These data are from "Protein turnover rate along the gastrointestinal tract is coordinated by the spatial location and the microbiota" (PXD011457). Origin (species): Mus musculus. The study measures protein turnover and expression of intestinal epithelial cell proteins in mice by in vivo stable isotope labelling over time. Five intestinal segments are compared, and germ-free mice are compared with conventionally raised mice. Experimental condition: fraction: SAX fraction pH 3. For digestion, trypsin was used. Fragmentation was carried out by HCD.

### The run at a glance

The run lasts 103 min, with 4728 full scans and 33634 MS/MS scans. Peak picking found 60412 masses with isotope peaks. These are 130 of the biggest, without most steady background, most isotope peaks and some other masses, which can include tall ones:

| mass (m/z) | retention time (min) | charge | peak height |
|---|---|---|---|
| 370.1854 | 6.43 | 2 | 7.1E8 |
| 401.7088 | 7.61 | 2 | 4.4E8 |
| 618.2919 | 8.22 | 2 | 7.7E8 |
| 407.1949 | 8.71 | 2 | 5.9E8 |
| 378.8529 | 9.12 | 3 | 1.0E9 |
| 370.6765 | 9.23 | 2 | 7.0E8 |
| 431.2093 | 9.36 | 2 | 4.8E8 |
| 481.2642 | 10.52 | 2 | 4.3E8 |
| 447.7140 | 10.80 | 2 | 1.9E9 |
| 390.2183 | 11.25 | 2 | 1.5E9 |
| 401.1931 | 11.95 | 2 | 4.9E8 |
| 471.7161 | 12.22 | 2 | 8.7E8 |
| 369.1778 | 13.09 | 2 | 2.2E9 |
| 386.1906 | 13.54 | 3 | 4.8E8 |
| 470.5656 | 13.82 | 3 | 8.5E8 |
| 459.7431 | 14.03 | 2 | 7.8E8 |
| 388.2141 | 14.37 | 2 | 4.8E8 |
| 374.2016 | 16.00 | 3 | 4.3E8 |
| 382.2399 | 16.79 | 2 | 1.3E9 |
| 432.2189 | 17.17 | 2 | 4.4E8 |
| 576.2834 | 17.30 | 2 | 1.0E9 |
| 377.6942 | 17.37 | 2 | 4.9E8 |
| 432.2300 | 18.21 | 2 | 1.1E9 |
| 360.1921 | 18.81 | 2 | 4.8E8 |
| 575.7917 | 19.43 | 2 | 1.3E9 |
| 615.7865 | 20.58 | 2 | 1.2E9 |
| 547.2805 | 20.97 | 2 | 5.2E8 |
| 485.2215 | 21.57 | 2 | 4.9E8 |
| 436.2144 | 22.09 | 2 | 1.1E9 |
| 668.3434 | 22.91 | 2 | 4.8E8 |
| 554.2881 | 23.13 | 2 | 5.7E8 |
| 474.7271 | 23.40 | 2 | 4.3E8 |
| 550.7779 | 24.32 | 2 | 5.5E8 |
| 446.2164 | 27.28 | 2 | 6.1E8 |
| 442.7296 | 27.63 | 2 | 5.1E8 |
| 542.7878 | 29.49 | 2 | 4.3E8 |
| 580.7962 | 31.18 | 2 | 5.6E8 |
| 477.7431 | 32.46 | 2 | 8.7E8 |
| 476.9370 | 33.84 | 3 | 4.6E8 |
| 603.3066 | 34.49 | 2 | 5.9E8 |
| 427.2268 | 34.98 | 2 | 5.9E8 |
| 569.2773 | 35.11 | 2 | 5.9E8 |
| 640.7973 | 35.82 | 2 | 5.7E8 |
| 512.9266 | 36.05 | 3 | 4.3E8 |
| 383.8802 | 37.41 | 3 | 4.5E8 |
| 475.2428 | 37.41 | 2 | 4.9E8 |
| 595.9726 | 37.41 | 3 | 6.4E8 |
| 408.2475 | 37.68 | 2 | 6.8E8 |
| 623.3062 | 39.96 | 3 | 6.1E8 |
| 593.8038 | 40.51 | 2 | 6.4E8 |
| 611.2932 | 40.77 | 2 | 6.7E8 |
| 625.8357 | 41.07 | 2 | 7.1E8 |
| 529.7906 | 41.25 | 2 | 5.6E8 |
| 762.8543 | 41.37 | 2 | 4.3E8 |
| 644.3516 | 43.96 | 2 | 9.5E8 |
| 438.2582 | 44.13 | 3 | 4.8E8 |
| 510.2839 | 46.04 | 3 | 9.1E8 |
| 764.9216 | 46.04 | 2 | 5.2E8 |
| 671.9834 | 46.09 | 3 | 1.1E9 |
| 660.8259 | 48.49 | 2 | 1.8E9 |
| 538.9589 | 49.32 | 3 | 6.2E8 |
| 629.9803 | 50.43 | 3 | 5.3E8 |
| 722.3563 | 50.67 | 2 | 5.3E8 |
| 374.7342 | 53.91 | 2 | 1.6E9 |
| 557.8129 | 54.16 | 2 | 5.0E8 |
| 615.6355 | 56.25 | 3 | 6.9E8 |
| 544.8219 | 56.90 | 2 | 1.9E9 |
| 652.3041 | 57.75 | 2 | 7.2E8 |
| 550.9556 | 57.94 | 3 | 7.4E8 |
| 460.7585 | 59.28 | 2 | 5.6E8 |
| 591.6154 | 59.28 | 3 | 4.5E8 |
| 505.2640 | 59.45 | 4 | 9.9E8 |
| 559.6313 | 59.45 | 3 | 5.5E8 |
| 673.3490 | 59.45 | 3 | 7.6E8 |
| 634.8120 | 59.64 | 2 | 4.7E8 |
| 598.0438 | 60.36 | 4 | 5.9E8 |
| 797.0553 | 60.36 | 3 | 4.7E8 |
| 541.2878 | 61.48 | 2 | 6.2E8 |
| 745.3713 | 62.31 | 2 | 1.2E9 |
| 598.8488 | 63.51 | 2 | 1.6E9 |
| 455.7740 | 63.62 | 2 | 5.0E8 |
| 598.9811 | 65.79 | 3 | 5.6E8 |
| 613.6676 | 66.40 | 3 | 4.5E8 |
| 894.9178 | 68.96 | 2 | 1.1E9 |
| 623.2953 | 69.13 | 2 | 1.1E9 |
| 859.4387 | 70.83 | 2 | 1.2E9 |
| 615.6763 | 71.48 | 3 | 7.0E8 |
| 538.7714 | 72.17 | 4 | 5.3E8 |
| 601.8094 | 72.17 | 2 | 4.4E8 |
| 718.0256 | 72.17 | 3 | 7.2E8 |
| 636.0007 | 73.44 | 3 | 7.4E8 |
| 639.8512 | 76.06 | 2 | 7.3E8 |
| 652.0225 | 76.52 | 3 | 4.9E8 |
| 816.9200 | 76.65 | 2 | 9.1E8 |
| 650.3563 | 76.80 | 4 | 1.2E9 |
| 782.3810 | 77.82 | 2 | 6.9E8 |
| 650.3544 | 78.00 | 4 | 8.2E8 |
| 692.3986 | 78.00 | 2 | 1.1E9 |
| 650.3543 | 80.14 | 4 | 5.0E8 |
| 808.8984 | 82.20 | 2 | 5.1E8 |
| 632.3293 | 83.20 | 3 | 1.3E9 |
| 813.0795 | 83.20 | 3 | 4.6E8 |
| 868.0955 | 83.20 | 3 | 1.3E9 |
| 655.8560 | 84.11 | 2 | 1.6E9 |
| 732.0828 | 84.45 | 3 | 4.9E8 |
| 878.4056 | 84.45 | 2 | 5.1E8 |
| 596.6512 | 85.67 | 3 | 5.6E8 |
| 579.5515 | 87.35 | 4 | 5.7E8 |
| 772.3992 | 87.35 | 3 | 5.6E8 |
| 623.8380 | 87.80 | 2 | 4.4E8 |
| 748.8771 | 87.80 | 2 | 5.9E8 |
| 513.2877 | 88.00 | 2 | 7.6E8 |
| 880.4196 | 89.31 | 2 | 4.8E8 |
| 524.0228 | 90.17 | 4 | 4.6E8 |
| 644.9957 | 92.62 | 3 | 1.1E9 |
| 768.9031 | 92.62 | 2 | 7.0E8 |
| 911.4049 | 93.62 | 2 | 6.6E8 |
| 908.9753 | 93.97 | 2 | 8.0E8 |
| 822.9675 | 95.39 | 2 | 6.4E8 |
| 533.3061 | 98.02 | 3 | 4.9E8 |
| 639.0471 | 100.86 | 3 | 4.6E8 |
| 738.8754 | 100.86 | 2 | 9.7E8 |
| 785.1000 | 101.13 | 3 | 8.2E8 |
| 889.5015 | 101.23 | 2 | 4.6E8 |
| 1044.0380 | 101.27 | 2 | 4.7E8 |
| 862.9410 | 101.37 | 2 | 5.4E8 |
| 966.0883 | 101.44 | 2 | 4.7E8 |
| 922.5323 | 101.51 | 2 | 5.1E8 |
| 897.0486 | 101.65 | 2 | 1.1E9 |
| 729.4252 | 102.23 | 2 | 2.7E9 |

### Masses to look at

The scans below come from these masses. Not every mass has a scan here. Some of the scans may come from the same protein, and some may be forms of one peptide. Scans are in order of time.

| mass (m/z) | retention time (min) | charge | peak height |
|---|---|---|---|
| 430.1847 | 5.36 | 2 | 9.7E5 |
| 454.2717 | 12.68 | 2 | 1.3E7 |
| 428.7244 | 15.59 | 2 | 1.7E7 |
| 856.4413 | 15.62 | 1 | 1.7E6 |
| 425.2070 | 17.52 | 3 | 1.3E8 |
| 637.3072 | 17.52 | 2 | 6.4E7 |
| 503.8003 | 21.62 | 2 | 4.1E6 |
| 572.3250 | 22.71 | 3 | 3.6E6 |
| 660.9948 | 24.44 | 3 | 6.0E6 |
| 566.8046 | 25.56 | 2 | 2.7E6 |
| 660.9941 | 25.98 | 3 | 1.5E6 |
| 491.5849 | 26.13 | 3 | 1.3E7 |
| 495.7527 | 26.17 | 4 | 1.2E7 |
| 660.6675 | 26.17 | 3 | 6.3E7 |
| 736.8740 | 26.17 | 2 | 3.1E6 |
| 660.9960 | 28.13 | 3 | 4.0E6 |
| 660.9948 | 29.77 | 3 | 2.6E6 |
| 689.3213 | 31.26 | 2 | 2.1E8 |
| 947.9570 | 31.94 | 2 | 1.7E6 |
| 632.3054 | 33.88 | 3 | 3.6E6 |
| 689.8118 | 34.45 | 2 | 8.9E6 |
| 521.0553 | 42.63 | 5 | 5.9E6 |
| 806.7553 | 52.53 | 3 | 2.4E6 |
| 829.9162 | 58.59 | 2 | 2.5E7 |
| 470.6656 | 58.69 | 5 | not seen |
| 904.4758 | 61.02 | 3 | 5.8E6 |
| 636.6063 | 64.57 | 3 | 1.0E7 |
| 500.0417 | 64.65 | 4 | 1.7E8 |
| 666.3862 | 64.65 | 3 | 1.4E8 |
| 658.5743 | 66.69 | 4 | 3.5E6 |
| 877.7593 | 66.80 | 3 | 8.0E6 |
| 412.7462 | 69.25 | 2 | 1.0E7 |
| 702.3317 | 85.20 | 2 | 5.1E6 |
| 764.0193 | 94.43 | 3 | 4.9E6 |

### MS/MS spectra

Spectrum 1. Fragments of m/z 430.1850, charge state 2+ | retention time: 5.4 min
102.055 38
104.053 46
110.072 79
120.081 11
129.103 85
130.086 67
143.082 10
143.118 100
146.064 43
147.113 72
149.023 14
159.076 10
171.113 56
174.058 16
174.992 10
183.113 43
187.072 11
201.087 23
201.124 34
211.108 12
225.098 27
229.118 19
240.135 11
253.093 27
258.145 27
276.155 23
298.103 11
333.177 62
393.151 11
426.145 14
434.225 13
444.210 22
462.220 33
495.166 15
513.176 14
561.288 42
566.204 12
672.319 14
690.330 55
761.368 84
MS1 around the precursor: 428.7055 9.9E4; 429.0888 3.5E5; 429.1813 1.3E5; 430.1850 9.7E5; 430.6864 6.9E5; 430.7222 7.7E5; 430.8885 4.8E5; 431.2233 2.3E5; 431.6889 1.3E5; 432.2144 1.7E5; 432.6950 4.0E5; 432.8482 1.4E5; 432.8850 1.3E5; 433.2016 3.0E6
Best candidate: (ac)-MDHSAEK
Conf.: 99%
Alternatives: none close
Source protein: Organic solute transporter subunit beta (Slc51b, Q80WK2)
Annotated peaks: y1-H2O = 129.103 | imm H = 110.072 | y1 = 147.113 | y1-NH3 = 130.086 | imm M = 104.053 | a1 = 146.064 | imm E = 102.055 | y2-H2O = 258.145 | y2 = 276.155 | b1 = 174.058 | b4-H2O = 495.166 | b4 = 513.176 | b3 = 426.145 | y4 = 434.225 | b5-H2O = 566.204
Probable second peptide in the scan: VAEVEGEK, charge 2, m/z 430.72; its peaks: b2 = 171.113 | y3 = 333.177 | y4 = 462.220 | y5 = 561.288 | y6 = 690.330 | y7 = 761.368

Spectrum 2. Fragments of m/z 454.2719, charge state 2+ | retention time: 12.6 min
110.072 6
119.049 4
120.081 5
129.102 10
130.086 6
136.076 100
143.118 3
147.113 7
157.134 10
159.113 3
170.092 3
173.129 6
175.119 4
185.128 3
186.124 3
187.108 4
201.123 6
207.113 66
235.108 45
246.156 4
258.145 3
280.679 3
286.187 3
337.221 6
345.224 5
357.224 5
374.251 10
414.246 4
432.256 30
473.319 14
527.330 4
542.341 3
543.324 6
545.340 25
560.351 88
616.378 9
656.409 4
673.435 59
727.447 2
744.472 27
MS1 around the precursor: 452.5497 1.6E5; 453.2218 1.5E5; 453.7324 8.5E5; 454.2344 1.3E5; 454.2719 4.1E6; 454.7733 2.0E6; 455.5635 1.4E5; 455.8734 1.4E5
Best candidate: YAISVARK
Conf.: 99%
Alternatives: none close
Source protein: Plastin-1 (Pls1, Q3V0K9)
Annotated peaks: imm Y = 136.076 | y5 = 560.351 | a2 = 207.113 | y6 = 673.435 | b2 = 235.108 | y7 = 744.472 | y4 = 473.319 | y1-H2O = 129.102 | y3 = 374.251 | internal AI-CO = 157.134 | y1 = 147.113 | y6^2+ = 337.221 | internal IS-CO = 173.129 | y5-NH3 = 543.324 | internal IS = 201.123 | y1-NH3 = 130.086 | y3-NH3 = 357.224 | y6-NH3 = 656.409 | internal SVAR = 414.246 | internal SV = 187.108 | internal SV-CO = 159.113 | y2-NH3 = 286.187 | internal SVA = 258.145 | internal AI = 185.128 | y5^2+ = 280.679 | y5-H2O = 542.341 | y7-NH3 = 727.447

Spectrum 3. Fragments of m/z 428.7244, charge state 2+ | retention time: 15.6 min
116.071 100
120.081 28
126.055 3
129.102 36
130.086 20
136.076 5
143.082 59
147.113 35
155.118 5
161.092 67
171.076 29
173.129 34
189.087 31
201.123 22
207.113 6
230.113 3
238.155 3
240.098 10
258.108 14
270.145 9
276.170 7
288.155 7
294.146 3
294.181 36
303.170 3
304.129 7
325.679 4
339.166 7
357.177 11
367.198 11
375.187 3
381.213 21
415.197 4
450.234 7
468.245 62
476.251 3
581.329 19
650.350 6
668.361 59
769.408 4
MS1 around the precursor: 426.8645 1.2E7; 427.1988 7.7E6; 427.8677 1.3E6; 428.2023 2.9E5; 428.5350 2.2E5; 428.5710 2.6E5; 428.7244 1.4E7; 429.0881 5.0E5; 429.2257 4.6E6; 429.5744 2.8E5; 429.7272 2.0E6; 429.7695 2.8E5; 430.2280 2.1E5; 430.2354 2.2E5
Best candidate: STSISSFK
Conf.: 99%
Alternatives: none close
Source protein: Plastin-1 (Pls1, Q3V0K9)
Annotated peaks: a2 = 161.092 | y4 = 468.245 | y6 = 668.361 | y1-H2O = 129.102 | y2 = 294.181 | y1 = 147.113 | internal SI-CO = 173.129 | b2 = 189.087 | b2-H2O = 171.076 | imm F = 120.081 | internal SI = 201.123 | y3 = 381.213 | y1-NH3 = 130.086 | y5 = 581.329 | b3-H2O = 258.108 | internal SIS-H2O = 270.145 | y2-H2O = 276.170 | internal SIS = 288.155 | y4-H2O = 450.234 | y6-H2O = 650.350 | y7 = 769.408 | y6-H2O^2+ = 325.679 | internal SISS = 375.187

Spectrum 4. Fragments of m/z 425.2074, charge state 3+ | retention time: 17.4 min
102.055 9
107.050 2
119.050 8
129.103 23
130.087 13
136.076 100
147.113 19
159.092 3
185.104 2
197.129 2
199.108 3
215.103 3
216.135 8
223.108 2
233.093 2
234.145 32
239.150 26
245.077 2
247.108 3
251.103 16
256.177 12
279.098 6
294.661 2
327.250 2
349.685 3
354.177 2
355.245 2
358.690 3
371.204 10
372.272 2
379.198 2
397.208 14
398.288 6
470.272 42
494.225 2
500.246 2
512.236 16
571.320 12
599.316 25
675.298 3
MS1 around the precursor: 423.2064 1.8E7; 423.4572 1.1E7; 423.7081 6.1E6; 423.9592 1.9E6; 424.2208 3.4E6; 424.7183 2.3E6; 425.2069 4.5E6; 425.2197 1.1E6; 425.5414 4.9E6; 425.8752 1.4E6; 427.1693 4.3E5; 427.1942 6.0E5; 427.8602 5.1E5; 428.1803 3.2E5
Best candidate: VRVDEYDYSK
Conf.: 99%
Alternatives: none close
Source protein: Succinate dehydrogenase [ubiquinone] flavoprotein subunit, mitochondrial (Sdha, Q8K2B3)
Annotated peaks: imm Y = 136.076 | b4 = 470.272 | y2 = 234.145 | b2-NH3 = 239.150 | b5 = 599.316 | y1-H2O = 129.103 | y1 = 147.113 | internal YS = 251.103 | y4 = 512.236 | y3 = 397.208 | y1-NH3 = 130.087 | b2 = 256.177 | a5 = 571.320 | internal RVD = 371.204 | imm E = 102.055 | y2-H2O = 216.135 | internal YD = 279.098 | y5 = 675.298 | internal VD = 215.103 | y3^2+ = 199.108 | internal YS-CO = 223.108 | a3 = 327.250 | y4-H2O = 494.225 | internal YS-H2O = 233.093 | b3 = 355.245 | internal RVDE = 500.246 | internal DE = 245.077 | y3-H2O = 379.198

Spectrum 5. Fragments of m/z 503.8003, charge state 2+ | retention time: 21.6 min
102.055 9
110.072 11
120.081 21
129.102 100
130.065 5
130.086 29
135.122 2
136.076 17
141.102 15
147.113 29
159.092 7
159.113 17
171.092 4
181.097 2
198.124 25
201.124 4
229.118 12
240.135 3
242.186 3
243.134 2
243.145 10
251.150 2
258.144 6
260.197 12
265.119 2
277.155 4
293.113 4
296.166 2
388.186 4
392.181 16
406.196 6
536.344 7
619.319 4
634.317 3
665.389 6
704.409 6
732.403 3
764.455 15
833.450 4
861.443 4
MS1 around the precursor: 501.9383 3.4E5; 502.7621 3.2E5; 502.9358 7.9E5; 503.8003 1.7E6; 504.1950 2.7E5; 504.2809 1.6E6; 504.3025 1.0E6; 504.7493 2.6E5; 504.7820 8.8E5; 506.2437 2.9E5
Best candidate: (cam)-GKVEYLLK
Conf.: 65%
Alternatives: GK(cam)VEYLLK (confidence 10%); something else (confidence 25%)
Localization is not certain.
Source protein: Chromobox protein homolog 1 (Cbx1, P83917), if the peptide is right
Annotated peaks, assuming the first: y1-H2O = 129.102 | y1-NH3 = 130.086 | y1 = 147.113 | imm Y = 136.076 | internal VEY = 392.181 | y6 = 764.455 | y2 = 260.197 | b2 = 243.145 | imm E = 102.055 | y4 = 536.344 | y5 = 665.389 | internal EYL = 406.196 | internal EYL-H2O = 388.186 | y2-H2O = 242.186 | b5 = 634.317

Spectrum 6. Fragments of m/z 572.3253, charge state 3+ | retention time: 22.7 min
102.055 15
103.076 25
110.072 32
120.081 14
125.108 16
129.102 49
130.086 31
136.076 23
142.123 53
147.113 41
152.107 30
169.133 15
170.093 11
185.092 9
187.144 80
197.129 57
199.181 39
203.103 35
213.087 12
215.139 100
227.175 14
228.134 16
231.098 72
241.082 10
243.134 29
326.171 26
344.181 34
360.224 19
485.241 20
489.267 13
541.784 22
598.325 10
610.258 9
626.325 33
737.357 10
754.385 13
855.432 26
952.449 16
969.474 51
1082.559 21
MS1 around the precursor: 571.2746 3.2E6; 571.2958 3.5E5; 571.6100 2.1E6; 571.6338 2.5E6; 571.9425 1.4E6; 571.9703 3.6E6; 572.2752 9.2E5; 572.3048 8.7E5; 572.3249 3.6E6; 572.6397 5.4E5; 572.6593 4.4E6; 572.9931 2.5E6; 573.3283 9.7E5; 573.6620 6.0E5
Best candidate: no peptide assigned

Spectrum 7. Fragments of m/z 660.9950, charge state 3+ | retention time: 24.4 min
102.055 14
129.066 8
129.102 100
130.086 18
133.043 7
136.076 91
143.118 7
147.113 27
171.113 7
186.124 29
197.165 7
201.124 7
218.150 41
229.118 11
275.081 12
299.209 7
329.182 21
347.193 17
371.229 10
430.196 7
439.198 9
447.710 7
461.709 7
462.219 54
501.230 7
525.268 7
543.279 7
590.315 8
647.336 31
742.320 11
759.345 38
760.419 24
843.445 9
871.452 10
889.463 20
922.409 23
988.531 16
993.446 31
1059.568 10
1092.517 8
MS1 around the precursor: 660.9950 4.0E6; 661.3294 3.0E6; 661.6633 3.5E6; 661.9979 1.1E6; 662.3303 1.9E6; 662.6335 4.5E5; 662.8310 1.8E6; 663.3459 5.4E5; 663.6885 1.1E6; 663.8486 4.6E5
Best candidate: KIENC(cam)NYAVELGKN(deam)EAK
Conf.: 98%
Alternatives: none close
Source protein: Plastin-1 (Pls1, Q3V0K9)
Annotated peaks: y1-H2O = 129.102 | imm Y = 136.076 | y4 = 462.219 | y2 = 218.150 | b6 = 759.345 | y6 = 647.336 | b8 = 993.446 | internal GK = 186.124 | y1 = 147.113 | y7 = 760.419 | b7 = 922.409 | y3-H2O = 329.182 | y8 = 889.463 | y1-NH3 = 130.086 | y3 = 347.193 | y9 = 988.531 | imm E = 102.055 | internal NC(cam) = 275.081 | b6-NH3 = 742.320 | internal VE = 229.118 | y8-H2O = 871.452 | y10 = 1059.568 | b3 = 371.229 | y5 = 590.315 | b9 = 1092.517 | internal AV = 171.113 | internal AV-CO = 143.118 | imm C(cam) = 133.043 | y2-NH3 = 201.124 | internal LGK = 299.209 | b7^2+ = 461.709 | internal GKN(deam)E = 430.196

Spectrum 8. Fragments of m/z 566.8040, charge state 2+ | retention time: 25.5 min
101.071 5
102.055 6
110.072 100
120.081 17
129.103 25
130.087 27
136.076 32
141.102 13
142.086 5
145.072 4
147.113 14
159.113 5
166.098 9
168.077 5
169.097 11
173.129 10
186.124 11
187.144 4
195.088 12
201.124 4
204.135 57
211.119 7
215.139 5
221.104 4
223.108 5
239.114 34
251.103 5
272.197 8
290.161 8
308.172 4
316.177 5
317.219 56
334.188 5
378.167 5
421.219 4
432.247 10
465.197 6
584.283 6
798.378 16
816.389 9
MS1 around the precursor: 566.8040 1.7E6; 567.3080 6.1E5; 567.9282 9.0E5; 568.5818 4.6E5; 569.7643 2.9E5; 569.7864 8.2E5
Best candidate: unassigned

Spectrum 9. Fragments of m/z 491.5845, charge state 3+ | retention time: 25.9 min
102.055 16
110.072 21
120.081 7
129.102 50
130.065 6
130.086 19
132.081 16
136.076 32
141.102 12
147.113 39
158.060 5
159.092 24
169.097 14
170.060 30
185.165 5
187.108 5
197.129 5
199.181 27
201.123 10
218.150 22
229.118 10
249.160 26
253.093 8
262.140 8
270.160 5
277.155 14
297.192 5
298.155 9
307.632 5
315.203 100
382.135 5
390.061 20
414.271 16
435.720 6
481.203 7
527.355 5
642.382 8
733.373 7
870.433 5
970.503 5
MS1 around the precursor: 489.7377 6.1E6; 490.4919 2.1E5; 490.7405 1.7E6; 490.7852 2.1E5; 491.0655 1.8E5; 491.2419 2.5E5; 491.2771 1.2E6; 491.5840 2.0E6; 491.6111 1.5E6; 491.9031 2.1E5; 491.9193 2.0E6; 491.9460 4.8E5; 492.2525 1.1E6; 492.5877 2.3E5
Best candidate: WKNSDEADLVPAK
Conf.: 99%
Alternatives: none close
Source protein: Chromobox protein homolog 1 (Cbx1, P83917)
Annotated peaks: y3 = 315.203 | y1-H2O = 129.102 | y1 = 147.113 | imm W = 159.092 | y2 = 218.150 | y1-NH3 = 130.086 | y4 = 414.271 | imm E = 102.055 | internal PA = 169.097 | internal PA-CO = 141.102 | y2-NH3 = 201.123 | internal DL = 229.118 | b2-NH3 = 298.155 | y6 = 642.382 | y5 = 527.355 | b5-NH3^2+ = 307.632 | y3-H2O = 297.192 | internal VP = 197.129

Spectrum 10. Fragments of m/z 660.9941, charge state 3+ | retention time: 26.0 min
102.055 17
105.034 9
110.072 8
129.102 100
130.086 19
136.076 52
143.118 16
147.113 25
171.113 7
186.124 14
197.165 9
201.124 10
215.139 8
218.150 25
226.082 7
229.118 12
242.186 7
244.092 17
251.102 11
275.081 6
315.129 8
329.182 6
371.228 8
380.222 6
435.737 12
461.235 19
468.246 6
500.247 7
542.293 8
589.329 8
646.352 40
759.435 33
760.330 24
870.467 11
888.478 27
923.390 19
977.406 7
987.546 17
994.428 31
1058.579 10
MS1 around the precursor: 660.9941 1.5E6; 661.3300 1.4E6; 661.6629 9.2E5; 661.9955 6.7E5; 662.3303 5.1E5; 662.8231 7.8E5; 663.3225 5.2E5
The same precursor as scan 7, but 2 min later. A modification may sit on another residue here, which would move the fragments between the two sites. The peaks in common include scan 7's b3, y1 and y2.
Best candidate: KIENC(cam)N(deam)YAVELGKNEAK
Conf.: 75%
Alternatives: KIEN(deam)C(cam)NYAVELGKNEAK (confidence 25%)
Localization is not certain.
Source protein: Plastin-1 (Pls1, Q3V0K9)
Annotated peaks, assuming the first: y1-H2O = 129.102 | imm Y = 136.076 | y6 = 646.352 | y7 = 759.435 | b8 = 994.428 | y8 = 888.478 | y2 = 218.150 | y1 = 147.113 | b6 = 760.330 | y1-NH3 = 130.086 | b7 = 923.390 | y4 = 461.235 | imm E = 102.055 | y9 = 987.546 | internal EN = 244.092 | internal AV-CO = 143.118 | internal GK = 186.124 | internal VE = 229.118 | y8-H2O^2+ = 435.737 | y8-H2O = 870.467 | y10 = 1058.579 | y2-NH3 = 201.124 | b3 = 371.228 | internal NEA = 315.129 | y5 = 589.329 | internal EN-H2O = 226.082 | b2 = 242.186 | b8-NH3 = 977.406 | internal AV = 171.113 | y7^2+ = 380.222 | internal NC(cam) = 275.081 | y3-H2O = 329.182 | b4-NH3 = 468.246

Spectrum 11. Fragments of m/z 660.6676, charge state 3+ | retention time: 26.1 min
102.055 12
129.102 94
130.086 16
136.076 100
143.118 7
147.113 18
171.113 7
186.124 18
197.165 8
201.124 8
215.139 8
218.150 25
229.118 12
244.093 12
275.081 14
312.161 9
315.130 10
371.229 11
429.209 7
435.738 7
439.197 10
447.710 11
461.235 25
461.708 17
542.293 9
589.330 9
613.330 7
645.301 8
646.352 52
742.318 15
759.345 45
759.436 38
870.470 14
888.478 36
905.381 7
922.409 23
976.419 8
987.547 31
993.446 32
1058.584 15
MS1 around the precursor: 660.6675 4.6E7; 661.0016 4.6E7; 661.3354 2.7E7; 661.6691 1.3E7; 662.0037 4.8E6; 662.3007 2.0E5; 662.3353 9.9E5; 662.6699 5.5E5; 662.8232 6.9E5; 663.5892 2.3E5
Against scan 7, the neutral mass is about 0.98 Da lighter. The peaks in common include that scan's b3, b6, b7, b7^2+, b8, y1 and y2. Shifted by that mass: that scan's y4 to 461.235, y5 to 589.330, y6 to 646.352, y7 to 759.436, y8 to 888.478.
Best candidate: KIENC(cam)NYAVELGKNEAK
Conf.: 99%
Alternatives: none close
Source protein: Plastin-1 (Pls1, Q3V0K9)
Annotated peaks: imm Y = 136.076 | y1-H2O = 129.102 | y6 = 646.352 | b6 = 759.345 | y7 = 759.436 | y8 = 888.478 | b8 = 993.446 | y9 = 987.547 | y2 = 218.150 | y4 = 461.235 | b7 = 922.409 | y1 = 147.113 | internal GK = 186.124 | b7^2+ = 461.708 | y1-NH3 = 130.086 | y10 = 1058.584 | b6-NH3 = 742.318 | y8-H2O = 870.470 | internal NC(cam) = 275.081 | imm E = 102.055 | internal EN = 244.093 | internal VE = 229.118 | b3 = 371.229 | internal NEA = 315.130 | y5 = 589.330 | b8-NH3 = 976.419 | b5 = 645.301 | y2-NH3 = 201.124 | b7-NH3 = 905.381 | internal AV-CO = 143.118 | y8-H2O^2+ = 435.738 | internal GKNE = 429.209 | internal AV = 171.113

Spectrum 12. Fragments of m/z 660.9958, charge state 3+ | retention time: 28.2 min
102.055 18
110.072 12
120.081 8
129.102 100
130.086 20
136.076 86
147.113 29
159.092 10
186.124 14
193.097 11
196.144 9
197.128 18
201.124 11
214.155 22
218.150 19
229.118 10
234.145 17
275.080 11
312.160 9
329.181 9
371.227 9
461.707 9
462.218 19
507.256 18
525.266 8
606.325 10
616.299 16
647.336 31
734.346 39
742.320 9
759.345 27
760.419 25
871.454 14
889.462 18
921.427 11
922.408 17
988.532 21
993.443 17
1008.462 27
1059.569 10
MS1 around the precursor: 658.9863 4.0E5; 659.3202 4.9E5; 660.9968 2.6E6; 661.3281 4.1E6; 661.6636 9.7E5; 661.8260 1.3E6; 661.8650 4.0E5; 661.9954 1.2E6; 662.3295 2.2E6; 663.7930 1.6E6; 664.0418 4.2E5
The same precursor as scan 7, but 4 min later. Recurring here: scan 7's y1, y2, y4, y6, y7, y8, y9 and y10.
Best candidate: KIENC(cam)NYAVELGKN(deam)EAK
Conf.: 98%
Alternatives: none close
Source protein: Plastin-1 (Pls1, Q3V0K9)
Annotated peaks: y1-H2O = 129.102 | imm Y = 136.076 | y6 = 647.336 | y1 = 147.113 | b6 = 759.345 | y7 = 760.419 | y9 = 988.532 | y1-NH3 = 130.086 | y2 = 218.150 | y4 = 462.218 | imm E = 102.055 | y8 = 889.462 | b7 = 922.408 | b8 = 993.443 | y8-H2O = 871.454 | internal GK = 186.124 | internal NC(cam) = 275.080 | y2-NH3 = 201.124 | y10 = 1059.569 | internal VE = 229.118 | b7^2+ = 461.707 | b3 = 371.227 | b6-NH3 = 742.320 | y3-H2O = 329.181

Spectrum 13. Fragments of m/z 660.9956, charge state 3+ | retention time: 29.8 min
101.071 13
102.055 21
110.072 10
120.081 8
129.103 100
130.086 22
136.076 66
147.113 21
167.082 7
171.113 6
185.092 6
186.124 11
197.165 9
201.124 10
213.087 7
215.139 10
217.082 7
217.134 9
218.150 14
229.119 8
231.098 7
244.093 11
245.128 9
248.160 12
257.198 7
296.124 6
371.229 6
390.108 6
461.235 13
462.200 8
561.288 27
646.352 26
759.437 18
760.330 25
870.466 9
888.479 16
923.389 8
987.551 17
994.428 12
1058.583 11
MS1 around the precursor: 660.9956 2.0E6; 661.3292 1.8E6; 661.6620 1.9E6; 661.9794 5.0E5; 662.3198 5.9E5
The same precursor as scan 12, but 2 min later. A modification may sit on another residue here, which would move the fragments between the two sites. Recurring here: scan 12's b3, y1 and y2.
Best candidate: KIENC(cam)N(deam)YAVELGKNEAK
Conf.: 60%
Alternatives: KIEN(deam)C(cam)NYAVELGKNEAK (confidence 40%)
Localization is not certain.
Source protein: Plastin-1 (Pls1, Q3V0K9)
Annotated peaks, assuming the first: y1-H2O = 129.103 | imm Y = 136.076 | y6 = 646.352 | b6 = 760.330 | y1-NH3 = 130.086 | imm E = 102.055 | y1 = 147.113 | y7 = 759.437 | y9 = 987.551 | y8 = 888.479 | y2 = 218.150 | y4 = 461.235 | b8 = 994.428 | internal GK = 186.124 | internal EN = 244.093 | y10 = 1058.583 | y2-NH3 = 201.124 | y8-H2O = 870.466 | b7 = 923.389 | internal VE = 229.119 | b7^2+ = 462.200 | b3 = 371.229 | internal AV = 171.113 | internal NC(cam)N(deam) = 390.108

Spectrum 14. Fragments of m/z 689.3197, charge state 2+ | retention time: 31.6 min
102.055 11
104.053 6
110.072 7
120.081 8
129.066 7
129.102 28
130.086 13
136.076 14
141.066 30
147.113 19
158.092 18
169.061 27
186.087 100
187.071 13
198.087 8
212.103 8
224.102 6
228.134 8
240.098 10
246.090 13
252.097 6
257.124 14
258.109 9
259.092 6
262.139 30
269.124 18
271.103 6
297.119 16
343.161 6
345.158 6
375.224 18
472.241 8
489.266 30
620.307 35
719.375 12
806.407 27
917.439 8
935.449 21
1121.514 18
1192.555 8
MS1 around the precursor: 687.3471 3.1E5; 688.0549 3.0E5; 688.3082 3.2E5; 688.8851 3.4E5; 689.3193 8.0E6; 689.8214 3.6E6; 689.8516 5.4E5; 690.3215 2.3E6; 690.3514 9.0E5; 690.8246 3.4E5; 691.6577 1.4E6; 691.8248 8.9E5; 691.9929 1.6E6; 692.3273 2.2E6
Best candidate: ANAGEESVMNLDK
Conf.: 99%
Alternatives: none close
Source protein: Succinate dehydrogenase [ubiquinone] flavoprotein subunit, mitochondrial (Sdha, Q8K2B3)
Annotated peaks: b2 = 186.087 | y5 = 620.307 | y4 = 489.266 | y2 = 262.139 | y1-H2O = 129.102 | b2-NH3 = 169.061 | y7 = 806.407 | y8 = 935.449 | y1 = 147.113 | y10 = 1121.514 | a2 = 158.092 | y3 = 375.224 | b4-NH3 = 297.119 | b3 = 257.124 | internal GE = 187.071 | internal MN = 246.090 | y1-NH3 = 130.086 | y6 = 719.375 | imm E = 102.055 | b3-NH3 = 240.098 | internal AGE = 258.109 | internal NL = 228.134 | y4-NH3 = 472.241 | y11 = 1192.555 | y8-H2O = 917.439 | internal AG = 129.066 | internal EE = 259.092 | imm M = 104.053 | internal NLD = 343.161 | internal VMN = 345.158

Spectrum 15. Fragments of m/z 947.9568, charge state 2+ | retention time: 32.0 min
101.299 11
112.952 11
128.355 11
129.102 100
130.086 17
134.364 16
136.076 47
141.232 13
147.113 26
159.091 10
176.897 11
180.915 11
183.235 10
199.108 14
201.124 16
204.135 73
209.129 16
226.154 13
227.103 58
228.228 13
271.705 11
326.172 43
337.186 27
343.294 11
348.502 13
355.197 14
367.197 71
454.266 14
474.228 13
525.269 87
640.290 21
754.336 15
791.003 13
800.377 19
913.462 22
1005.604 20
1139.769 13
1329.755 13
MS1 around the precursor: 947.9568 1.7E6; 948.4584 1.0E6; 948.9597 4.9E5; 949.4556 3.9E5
Best candidate: KPEVSGSDILDNN(deam)GTYGK
Conf.: 90%
Alternatives: none close
Source protein: Protein kinase C delta type (Prkcd, P28867)
Annotated peaks: y1-H2O = 129.102 | y5 = 525.269 | y2 = 204.135 | y3 = 367.197 | internal PE = 227.103 | imm Y = 136.076 | internal PEV = 326.172 | b3-H2O = 337.186 | y1 = 147.113 | b9 = 913.462 | y6 = 640.290 | b8 = 800.377 | y1-NH3 = 130.086 | b2-NH3 = 209.129 | y7 = 754.336 | b3 = 355.197 | b4 = 454.266 | internal PE-CO = 199.108 | b2 = 226.154

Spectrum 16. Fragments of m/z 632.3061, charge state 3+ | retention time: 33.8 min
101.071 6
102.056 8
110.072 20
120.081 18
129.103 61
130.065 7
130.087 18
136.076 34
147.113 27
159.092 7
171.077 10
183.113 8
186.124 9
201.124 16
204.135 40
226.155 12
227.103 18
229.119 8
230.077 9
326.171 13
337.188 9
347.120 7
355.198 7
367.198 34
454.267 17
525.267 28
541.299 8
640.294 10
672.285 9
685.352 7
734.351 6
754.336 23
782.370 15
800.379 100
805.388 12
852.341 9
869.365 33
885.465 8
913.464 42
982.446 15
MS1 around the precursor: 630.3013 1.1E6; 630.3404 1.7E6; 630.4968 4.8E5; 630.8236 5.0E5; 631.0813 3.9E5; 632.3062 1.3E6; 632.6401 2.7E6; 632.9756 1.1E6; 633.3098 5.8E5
Same neutral mass as scan 15, at another charge, but 2 min later. Shared peaks include scan 15's b8, b9, y1, y2, y3, y5, y6 and y7.
Best candidate: KPEVSGSDILDNN(deam)GTYGK
Conf.: 99%
Alternatives: none close
Source protein: Protein kinase C delta type (Prkcd, P28867)
Annotated peaks: b8 = 800.379 | y1-H2O = 129.103 | b9 = 913.464 | y2 = 204.135 | imm Y = 136.076 | y3 = 367.198 | y8 = 869.365 | y5 = 525.267 | y1 = 147.113 | y7 = 754.336 | y1-NH3 = 130.087 | internal PE = 227.103 | b4 = 454.267 | internal EV-CO = 201.124 | b8-H2O = 782.370 | y9 = 982.446 | internal PEV = 326.171 | b2 = 226.155 | y6 = 640.294 | b3-H2O = 337.188 | y8-NH3 = 852.341 | internal DN = 230.077 | y2-H2O = 186.124 | a9 = 885.465 | imm E = 102.056 | internal EV = 229.119 | b5 = 541.299 | internal SGSD = 347.120 | b3 = 355.198 | b7 = 685.352

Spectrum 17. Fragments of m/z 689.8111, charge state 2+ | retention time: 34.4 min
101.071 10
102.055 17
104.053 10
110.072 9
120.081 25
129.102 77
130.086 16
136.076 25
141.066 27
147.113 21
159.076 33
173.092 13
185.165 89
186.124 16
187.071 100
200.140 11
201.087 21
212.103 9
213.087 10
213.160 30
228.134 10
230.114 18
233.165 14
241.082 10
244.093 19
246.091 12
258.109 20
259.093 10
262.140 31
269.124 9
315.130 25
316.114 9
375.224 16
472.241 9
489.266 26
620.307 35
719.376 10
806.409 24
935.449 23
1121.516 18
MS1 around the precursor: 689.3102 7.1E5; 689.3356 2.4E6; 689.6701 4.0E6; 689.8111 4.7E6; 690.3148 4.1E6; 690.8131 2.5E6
Against scan 14, the neutral mass is about 0.98 Da heavier. The peaks in common include that scan's y2, y3, y4, y5, y6, y7, y8 and y10. Shifted by that mass: scan 14's b2 to 187.071, b3 to 258.109.
Best candidate: AN(deam)AGEESVMNLDK
Conf.: 95%
Alternatives: none close
Source protein: Succinate dehydrogenase [ubiquinone] flavoprotein subunit, mitochondrial (Sdha, Q8K2B3)
Annotated peaks: b2 = 187.071 | y1-H2O = 129.102 | y5 = 620.307 | a2 = 159.076 | y2 = 262.140 | y4 = 489.266 | b4 = 315.130 | y7 = 806.409 | y8 = 935.449 | y1 = 147.113 | b3 = 258.109 | internal N(deam)AG = 244.093 | a3 = 230.114 | y10 = 1121.516 | imm E = 102.055 | y1-NH3 = 130.086 | y3 = 375.224 | internal MN = 246.091 | internal NL-CO = 200.140 | internal NL = 228.134 | y6 = 719.376 | b3-NH3 = 241.082 | imm M = 104.053 | internal EE = 259.093 | y4-NH3 = 472.241 | internal GEE = 316.114

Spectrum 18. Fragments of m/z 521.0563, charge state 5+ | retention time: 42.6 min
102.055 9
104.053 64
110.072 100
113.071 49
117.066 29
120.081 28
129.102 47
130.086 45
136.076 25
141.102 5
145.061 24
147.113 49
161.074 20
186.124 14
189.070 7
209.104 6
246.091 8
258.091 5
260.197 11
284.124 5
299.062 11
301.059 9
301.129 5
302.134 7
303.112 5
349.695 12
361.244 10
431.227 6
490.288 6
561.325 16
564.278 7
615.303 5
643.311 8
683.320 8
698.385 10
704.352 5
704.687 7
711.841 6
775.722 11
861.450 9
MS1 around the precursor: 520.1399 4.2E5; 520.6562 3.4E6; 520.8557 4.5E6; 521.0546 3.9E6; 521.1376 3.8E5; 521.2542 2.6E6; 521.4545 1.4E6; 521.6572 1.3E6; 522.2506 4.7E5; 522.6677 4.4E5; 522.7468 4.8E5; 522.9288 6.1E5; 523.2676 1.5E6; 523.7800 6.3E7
Best candidate: unassigned

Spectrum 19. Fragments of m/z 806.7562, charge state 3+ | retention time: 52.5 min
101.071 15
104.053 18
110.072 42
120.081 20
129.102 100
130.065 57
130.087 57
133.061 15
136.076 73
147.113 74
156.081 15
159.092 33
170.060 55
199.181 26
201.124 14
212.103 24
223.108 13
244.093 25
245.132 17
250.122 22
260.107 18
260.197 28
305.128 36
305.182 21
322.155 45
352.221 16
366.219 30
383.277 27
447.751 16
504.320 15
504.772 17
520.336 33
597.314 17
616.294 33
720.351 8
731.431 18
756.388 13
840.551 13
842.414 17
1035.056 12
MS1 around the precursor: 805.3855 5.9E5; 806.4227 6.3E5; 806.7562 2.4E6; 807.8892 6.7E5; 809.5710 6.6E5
Best candidate: IIRHPNYNANTYNNDIMLIK isolated at M+1
Conf.: 85%
Alternatives: something else (confidence 15%)
Source protein: trypsin (Prss3b, Q9CPN9)
Annotated peaks: y1-H2O = 129.102 | y1 = 147.113 | imm Y = 136.076 | y1-NH3 = 130.087 | imm H = 110.072 | b4 = 520.336 | b6^2+ = 366.219 | y2 = 260.197 | b3 = 383.277 | a2 = 199.181 | internal PN = 212.103 | imm M = 104.053 | b6 = 731.431 | b8^2+ = 504.772 | internal IM = 245.132 | b10^2+ = 597.314 | b7^2+ = 447.751 | y4 = 504.320

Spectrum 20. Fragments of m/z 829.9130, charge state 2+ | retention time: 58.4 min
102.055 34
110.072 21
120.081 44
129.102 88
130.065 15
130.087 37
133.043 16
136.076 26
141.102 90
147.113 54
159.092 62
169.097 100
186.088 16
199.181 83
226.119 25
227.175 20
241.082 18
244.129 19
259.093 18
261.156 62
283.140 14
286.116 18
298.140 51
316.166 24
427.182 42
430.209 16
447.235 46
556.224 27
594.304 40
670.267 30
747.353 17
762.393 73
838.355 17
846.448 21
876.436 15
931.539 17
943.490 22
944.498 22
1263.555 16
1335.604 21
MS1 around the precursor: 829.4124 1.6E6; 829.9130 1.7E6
Best candidate: ANAAGALM(ox)HATVTTEGK
Conf.: 55%
Alternatives: KIADEKYNDTFWK isolated at M+1 (confidence 5%); something else (confidence 40%)
More than one sequence is compatible with the scan.
Source protein: Radial spoke head 14 homolog (Rsph14, Q9D3W1), if the peptide is right
Annotated peaks, assuming the first: y1-H2O = 129.102 | y1 = 147.113 | y1-NH3 = 130.087 | imm E = 102.055 | y9 isotope = 944.498 | y9 = 943.490 | imm H = 110.072 | b2 = 186.088

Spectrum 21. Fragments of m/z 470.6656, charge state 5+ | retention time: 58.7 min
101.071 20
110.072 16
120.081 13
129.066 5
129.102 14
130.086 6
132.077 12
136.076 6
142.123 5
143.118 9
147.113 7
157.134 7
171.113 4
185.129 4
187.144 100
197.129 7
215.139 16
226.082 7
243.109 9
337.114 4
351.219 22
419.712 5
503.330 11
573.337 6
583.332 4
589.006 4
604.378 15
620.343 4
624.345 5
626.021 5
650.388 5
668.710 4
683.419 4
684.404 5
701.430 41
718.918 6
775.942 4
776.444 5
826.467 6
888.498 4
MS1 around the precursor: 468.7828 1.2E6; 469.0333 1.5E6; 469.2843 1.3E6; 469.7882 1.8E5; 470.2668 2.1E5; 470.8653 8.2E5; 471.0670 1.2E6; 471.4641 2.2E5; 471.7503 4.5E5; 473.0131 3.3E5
Best candidate: TLNQQLTNHIRESLPTLRSK
Conf.: 99%
Alternatives: none close
Source protein: Dynamin-2 (Dnm2, P39054)
Annotated peaks: a2 = 187.144 | y6 = 701.430 | y6^2+ = 351.219 | imm Q = 101.071 | b2 = 215.139 | imm H = 110.072 | y5 = 604.378 | y1-H2O = 129.102 | y4 = 503.330 | internal NQ = 243.109 | y1 = 147.113 | b2-H2O = 197.129 | y12^2+ = 718.918 | y14^2+ = 826.467 | y1-NH3 = 130.086 | y13^2+ isotope = 776.444 | y11^2+ = 650.388 | y6-NH3 = 684.404 | y6-H2O = 683.419 | y13^2+ = 775.942 | y15^3+ = 589.006

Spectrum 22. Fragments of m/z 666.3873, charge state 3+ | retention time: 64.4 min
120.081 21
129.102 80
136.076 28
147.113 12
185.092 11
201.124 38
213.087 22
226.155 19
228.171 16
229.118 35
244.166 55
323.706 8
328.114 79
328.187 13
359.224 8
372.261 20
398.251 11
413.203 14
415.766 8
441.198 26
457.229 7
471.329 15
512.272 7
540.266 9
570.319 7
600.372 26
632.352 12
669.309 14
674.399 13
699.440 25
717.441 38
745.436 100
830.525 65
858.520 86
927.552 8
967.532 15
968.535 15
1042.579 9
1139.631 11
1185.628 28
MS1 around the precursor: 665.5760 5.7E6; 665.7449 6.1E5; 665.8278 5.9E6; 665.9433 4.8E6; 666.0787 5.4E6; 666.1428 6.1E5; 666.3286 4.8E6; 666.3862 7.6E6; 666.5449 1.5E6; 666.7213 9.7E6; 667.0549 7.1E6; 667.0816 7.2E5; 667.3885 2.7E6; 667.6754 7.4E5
Best candidate: IGARIYALPDDLVEVKPK
Conf.: 99%
Alternatives: none close
Source protein: Plastin-1 (Pls1, Q3V0K9)
Annotated peaks: b7 = 745.436 | b8 = 858.520 | y1-H2O = 129.102 | internal PDD = 328.114 | a8 = 830.525 | y2 = 244.166 | a7 = 717.441 | internal DL-CO = 201.124 | internal DL = 229.118 | b11 = 1185.628 | imm Y = 136.076 | y5 = 600.372 | internal LPDD = 441.198 | y6 = 699.440 | internal PD = 213.087 | y3 = 372.261 | y2-H2O = 226.155 | internal VK = 228.171 | y4 = 471.329 | internal PDDLVE = 669.309 | b6 = 674.399 | internal DLV = 328.187 | y1 = 147.113 | internal PD-CO = 185.092 | b4 = 398.251 | y10 = 1139.631 | y9 = 1042.579 | internal PDDLV = 540.266 | y8 = 927.552 | y10^2+ = 570.319 | internal DLVE = 457.229

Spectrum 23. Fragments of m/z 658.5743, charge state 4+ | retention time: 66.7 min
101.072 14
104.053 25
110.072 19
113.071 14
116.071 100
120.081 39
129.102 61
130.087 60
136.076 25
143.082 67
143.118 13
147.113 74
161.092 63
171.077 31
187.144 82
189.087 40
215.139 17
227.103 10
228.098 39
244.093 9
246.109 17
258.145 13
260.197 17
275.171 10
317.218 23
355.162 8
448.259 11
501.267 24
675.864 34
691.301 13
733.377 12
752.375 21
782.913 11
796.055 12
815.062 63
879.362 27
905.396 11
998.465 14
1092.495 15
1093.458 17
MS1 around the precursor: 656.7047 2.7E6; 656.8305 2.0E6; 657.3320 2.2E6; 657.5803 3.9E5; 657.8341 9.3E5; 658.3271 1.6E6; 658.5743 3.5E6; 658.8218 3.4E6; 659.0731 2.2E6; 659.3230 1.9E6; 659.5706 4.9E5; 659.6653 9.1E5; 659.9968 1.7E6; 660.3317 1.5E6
Best candidate: STGMSSRSGTDVDAANLRETFMGLK
Conf.: 90%
Alternatives: none close
Source protein: Caspase-3 (Casp3, P70677)
Annotated peaks: y1 = 147.113 | internal AA = 143.082 | a2 = 161.092 | y23^3+ = 815.062 | y1-H2O = 129.102 | y1-NH3 = 130.087 | b2 = 189.087 | b3-H2O = 228.098 | imm F = 120.081 | y12^2+ = 675.864 | b2-H2O = 171.077 | imm M = 104.053 | y3 = 317.218 | y21^3+ = 752.375 | y2 = 260.197 | b3 = 246.109 | b21^2+ = 1092.495 | y22^3+ = 796.055 | y13^2+ = 733.377 | y4 = 448.259 | y14^2+ = 782.913

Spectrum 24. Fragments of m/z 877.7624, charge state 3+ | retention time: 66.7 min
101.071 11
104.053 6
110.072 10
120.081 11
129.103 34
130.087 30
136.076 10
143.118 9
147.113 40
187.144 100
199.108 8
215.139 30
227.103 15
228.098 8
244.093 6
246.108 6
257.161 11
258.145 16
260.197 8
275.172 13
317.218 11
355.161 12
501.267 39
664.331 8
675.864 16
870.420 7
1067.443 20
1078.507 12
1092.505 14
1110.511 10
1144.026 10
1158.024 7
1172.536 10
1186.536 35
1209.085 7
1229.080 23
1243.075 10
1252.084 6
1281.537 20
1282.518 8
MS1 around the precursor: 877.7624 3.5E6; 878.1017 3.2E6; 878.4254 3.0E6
Best candidate: TLAGDVHIVRGDFDENLN(deam)YPEQK
Conf.: 80%
Alternatives: TLAGDVHIVRGDFDEN(deam)LNYPEQK (confidence 5%); something else (confidence 15%)
Localization is not certain.
Source protein: Vacuolar protein sorting-associated protein 29 (Vps29, Q9QZ88)
Annotated peaks, assuming the first: a2 = 187.144 | y1 = 147.113 | y4 = 501.267 | y1-H2O = 129.103 | y1-NH3 = 130.087 | b2 = 215.139 | y2-NH3 = 258.145 | internal PE = 227.103 | y2 = 275.172 | internal PEQ = 355.161 | imm F = 120.081 | imm Q = 101.071 | y2-H2O = 257.161 | imm Y = 136.076 | b22^2+ = 1243.075 | imm H = 110.072 | y5 = 664.331 | internal PE-CO = 199.108 | b16^2+ = 870.420 | internal EN = 244.093
Probable second peptide in the scan: STGMSSRSGTDVDAANLRETFMGLK, charge 3, m/z 877.75; its peaks: b3 = 246.108 | y2 = 260.197 | y3 = 317.218 | b11 = 1067.443 | b13 = 1281.537

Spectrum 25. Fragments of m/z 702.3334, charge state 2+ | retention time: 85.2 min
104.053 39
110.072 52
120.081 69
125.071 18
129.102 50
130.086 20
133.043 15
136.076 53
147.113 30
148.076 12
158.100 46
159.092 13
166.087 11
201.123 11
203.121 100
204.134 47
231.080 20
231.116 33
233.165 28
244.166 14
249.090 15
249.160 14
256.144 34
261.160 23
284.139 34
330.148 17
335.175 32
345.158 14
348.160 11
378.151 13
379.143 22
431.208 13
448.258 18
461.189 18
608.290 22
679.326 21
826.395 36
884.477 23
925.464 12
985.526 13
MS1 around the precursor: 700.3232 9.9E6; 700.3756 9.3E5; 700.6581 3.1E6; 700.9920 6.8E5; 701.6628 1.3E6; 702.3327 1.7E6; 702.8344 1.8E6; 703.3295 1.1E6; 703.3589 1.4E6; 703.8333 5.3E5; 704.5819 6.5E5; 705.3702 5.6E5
Best candidate: MVM(ox)TVFAC(cam)LMGK
Conf.: 98%
Alternatives: none close
Source protein: Plastin-1 (Pls1, Q3V0K9) (or a close relative)
Annotated peaks: a2 = 203.121 | imm F = 120.081 | y1-H2O = 129.102 | y2 = 204.134 | imm M = 104.053 | y7 = 826.395 | b2 = 231.116 | y3 = 335.175 | y1 = 147.113 | internal FAC(cam) = 379.143 | y5 = 608.290 | y6 = 679.326 | y1-NH3 = 130.086 | internal M(ox)T-H2O = 231.080 | b4-H2O = 461.189 | y4 = 448.258 | internal VM(ox)T-H2O = 330.148 | internal M(ox)T = 249.090 | imm C(cam) = 133.043 | internal AC(cam)L = 345.158 | b3 = 378.151 | y8 = 925.464 | internal VM(ox)T = 348.160 | internal TV = 201.123

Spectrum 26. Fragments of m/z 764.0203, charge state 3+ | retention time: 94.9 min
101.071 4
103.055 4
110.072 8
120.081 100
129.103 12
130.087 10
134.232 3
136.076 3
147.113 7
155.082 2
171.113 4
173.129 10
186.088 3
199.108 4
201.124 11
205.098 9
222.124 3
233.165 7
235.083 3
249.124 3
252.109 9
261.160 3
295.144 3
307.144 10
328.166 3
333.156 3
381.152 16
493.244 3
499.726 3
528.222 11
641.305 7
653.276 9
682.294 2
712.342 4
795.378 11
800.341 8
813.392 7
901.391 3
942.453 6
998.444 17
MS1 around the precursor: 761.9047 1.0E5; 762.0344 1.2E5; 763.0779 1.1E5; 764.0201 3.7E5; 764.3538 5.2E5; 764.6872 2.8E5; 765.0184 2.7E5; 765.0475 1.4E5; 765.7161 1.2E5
Best candidate: NHEFIATFFGQPTFC(cam)SVC(cam)K
Conf.: 99%
Alternatives: none close
Source protein: Protein kinase C delta type (Prkcd, P28867)
Annotated peaks: imm F = 120.081 | y8 = 998.444 | b3 = 381.152 | y1-H2O = 129.103 | b7-H2O = 795.378 | b4 = 528.222 | y1-NH3 = 130.087 | y2 = 307.144 | b2 = 252.109 | y5 = 653.276 | internal FG = 205.098 | imm H = 110.072 | y6 = 800.341 | y1 = 147.113 | b5 = 641.305 | internal FI-CO = 233.165 | b7 = 813.392 | b8-H2O = 942.453 | b6 = 712.342 | internal PT = 199.108 | internal PT-CO = 171.113 | imm Q = 101.071 | internal FGQ = 333.156 | internal TF = 249.124 | internal FI = 261.160 | internal FF = 295.144 | y4 = 493.244 | y8^2+ = 499.726 | y7 = 901.391 | b2-NH3 = 235.083 | internal GQ = 186.088

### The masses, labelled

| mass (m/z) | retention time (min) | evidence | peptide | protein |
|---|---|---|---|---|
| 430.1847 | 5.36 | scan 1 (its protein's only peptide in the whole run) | (ac)-MDHSAEK | Slc51b (rests on one peptide) |
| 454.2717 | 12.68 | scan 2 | YAISVARK | Pls1 |
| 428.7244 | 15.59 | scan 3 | STSISSFK | Pls1 |
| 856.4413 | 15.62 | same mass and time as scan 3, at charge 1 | STSISSFK | Pls1 |
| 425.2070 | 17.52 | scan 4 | VRVDEYDYSK | Sdha |
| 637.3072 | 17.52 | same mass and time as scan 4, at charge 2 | VRVDEYDYSK | Sdha |
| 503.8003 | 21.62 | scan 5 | (cam)-GKVEYLLK (uncertain) | Cbx1, if the peptide is right |
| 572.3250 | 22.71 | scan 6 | not assigned | - |
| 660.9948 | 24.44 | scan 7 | KIENC(cam)NYAVELGKN(deam)EAK | Pls1 |
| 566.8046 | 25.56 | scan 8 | not assigned | - |
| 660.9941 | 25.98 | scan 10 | KIENC(cam)N(deam)YAVELGKNEAK (site uncertain) | Pls1 |
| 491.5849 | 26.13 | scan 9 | WKNSDEADLVPAK | Cbx1 |
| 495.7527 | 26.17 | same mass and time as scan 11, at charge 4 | KIENC(cam)NYAVELGKNEAK | Pls1 |
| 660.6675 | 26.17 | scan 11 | KIENC(cam)NYAVELGKNEAK | Pls1 |
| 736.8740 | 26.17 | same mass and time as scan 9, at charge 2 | WKNSDEADLVPAK | Cbx1 |
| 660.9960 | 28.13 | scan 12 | KIENC(cam)NYAVELGKN(deam)EAK | Pls1 |
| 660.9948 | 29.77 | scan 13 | KIENC(cam)N(deam)YAVELGKNEAK (site uncertain) | Pls1 |
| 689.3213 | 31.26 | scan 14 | ANAGEESVMNLDK | Sdha |
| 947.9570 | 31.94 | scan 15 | KPEVSGSDILDNN(deam)GTYGK | Prkcd |
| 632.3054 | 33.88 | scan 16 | KPEVSGSDILDNN(deam)GTYGK | Prkcd |
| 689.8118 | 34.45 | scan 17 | AN(deam)AGEESVMNLDK | Sdha |
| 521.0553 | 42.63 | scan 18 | not assigned | - |
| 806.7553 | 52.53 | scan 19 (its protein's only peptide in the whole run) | IIRHPNYNANTYNNDIMLIK isolated at M+1 | Prss3b (rests on one peptide) |
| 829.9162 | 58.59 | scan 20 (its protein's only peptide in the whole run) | ANAAGALM(ox)HATVTTEGK (uncertain) | Rsph14, if the peptide is right (rests on one peptide) |
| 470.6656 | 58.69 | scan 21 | TLNQQLTNHIRESLPTLRSK | Dnm2 |
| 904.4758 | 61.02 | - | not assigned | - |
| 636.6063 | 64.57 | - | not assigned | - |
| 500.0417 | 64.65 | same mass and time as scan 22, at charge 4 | IGARIYALPDDLVEVKPK | Pls1 |
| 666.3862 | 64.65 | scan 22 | IGARIYALPDDLVEVKPK | Pls1 |
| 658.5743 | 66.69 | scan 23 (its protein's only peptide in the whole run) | STGMSSRSGTDVDAANLRETFMGLK | Casp3 (rests on one peptide) |
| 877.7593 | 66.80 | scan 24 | TLAGDVHIVRGDFDENLN(deam)YPEQK (site uncertain) | Vps29 |
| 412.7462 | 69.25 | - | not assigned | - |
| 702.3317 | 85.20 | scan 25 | MVM(ox)TVFAC(cam)LMGK | Pls1 (or a close relative) |
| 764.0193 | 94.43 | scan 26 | NHEFIATFFGQPTFC(cam)SVC(cam)K | Prkcd |

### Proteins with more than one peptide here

- Scans 2, 3, 7, 10, 11, 12, 13, 22 and 25: 5 peptides of Plastin-1 (Pls1, Q3V0K9). These scans cover residues 458-474, 537-544 and 587-624 of its 630 residues. 1 of the peptides could also come from a close relative.
- Scans 4, 14 and 17: 2 peptides of Succinate dehydrogenase [ubiquinone] flavoprotein subunit, mitochondrial (Sdha, Q8K2B3). These scans cover residues 486-498 and 599-608 of its 664 residues.
- Scans 15, 16 and 26: 2 peptides of Protein kinase C delta type (Prkcd, P28867). These scans cover residues 158-176 and 317-334 of its 674 residues.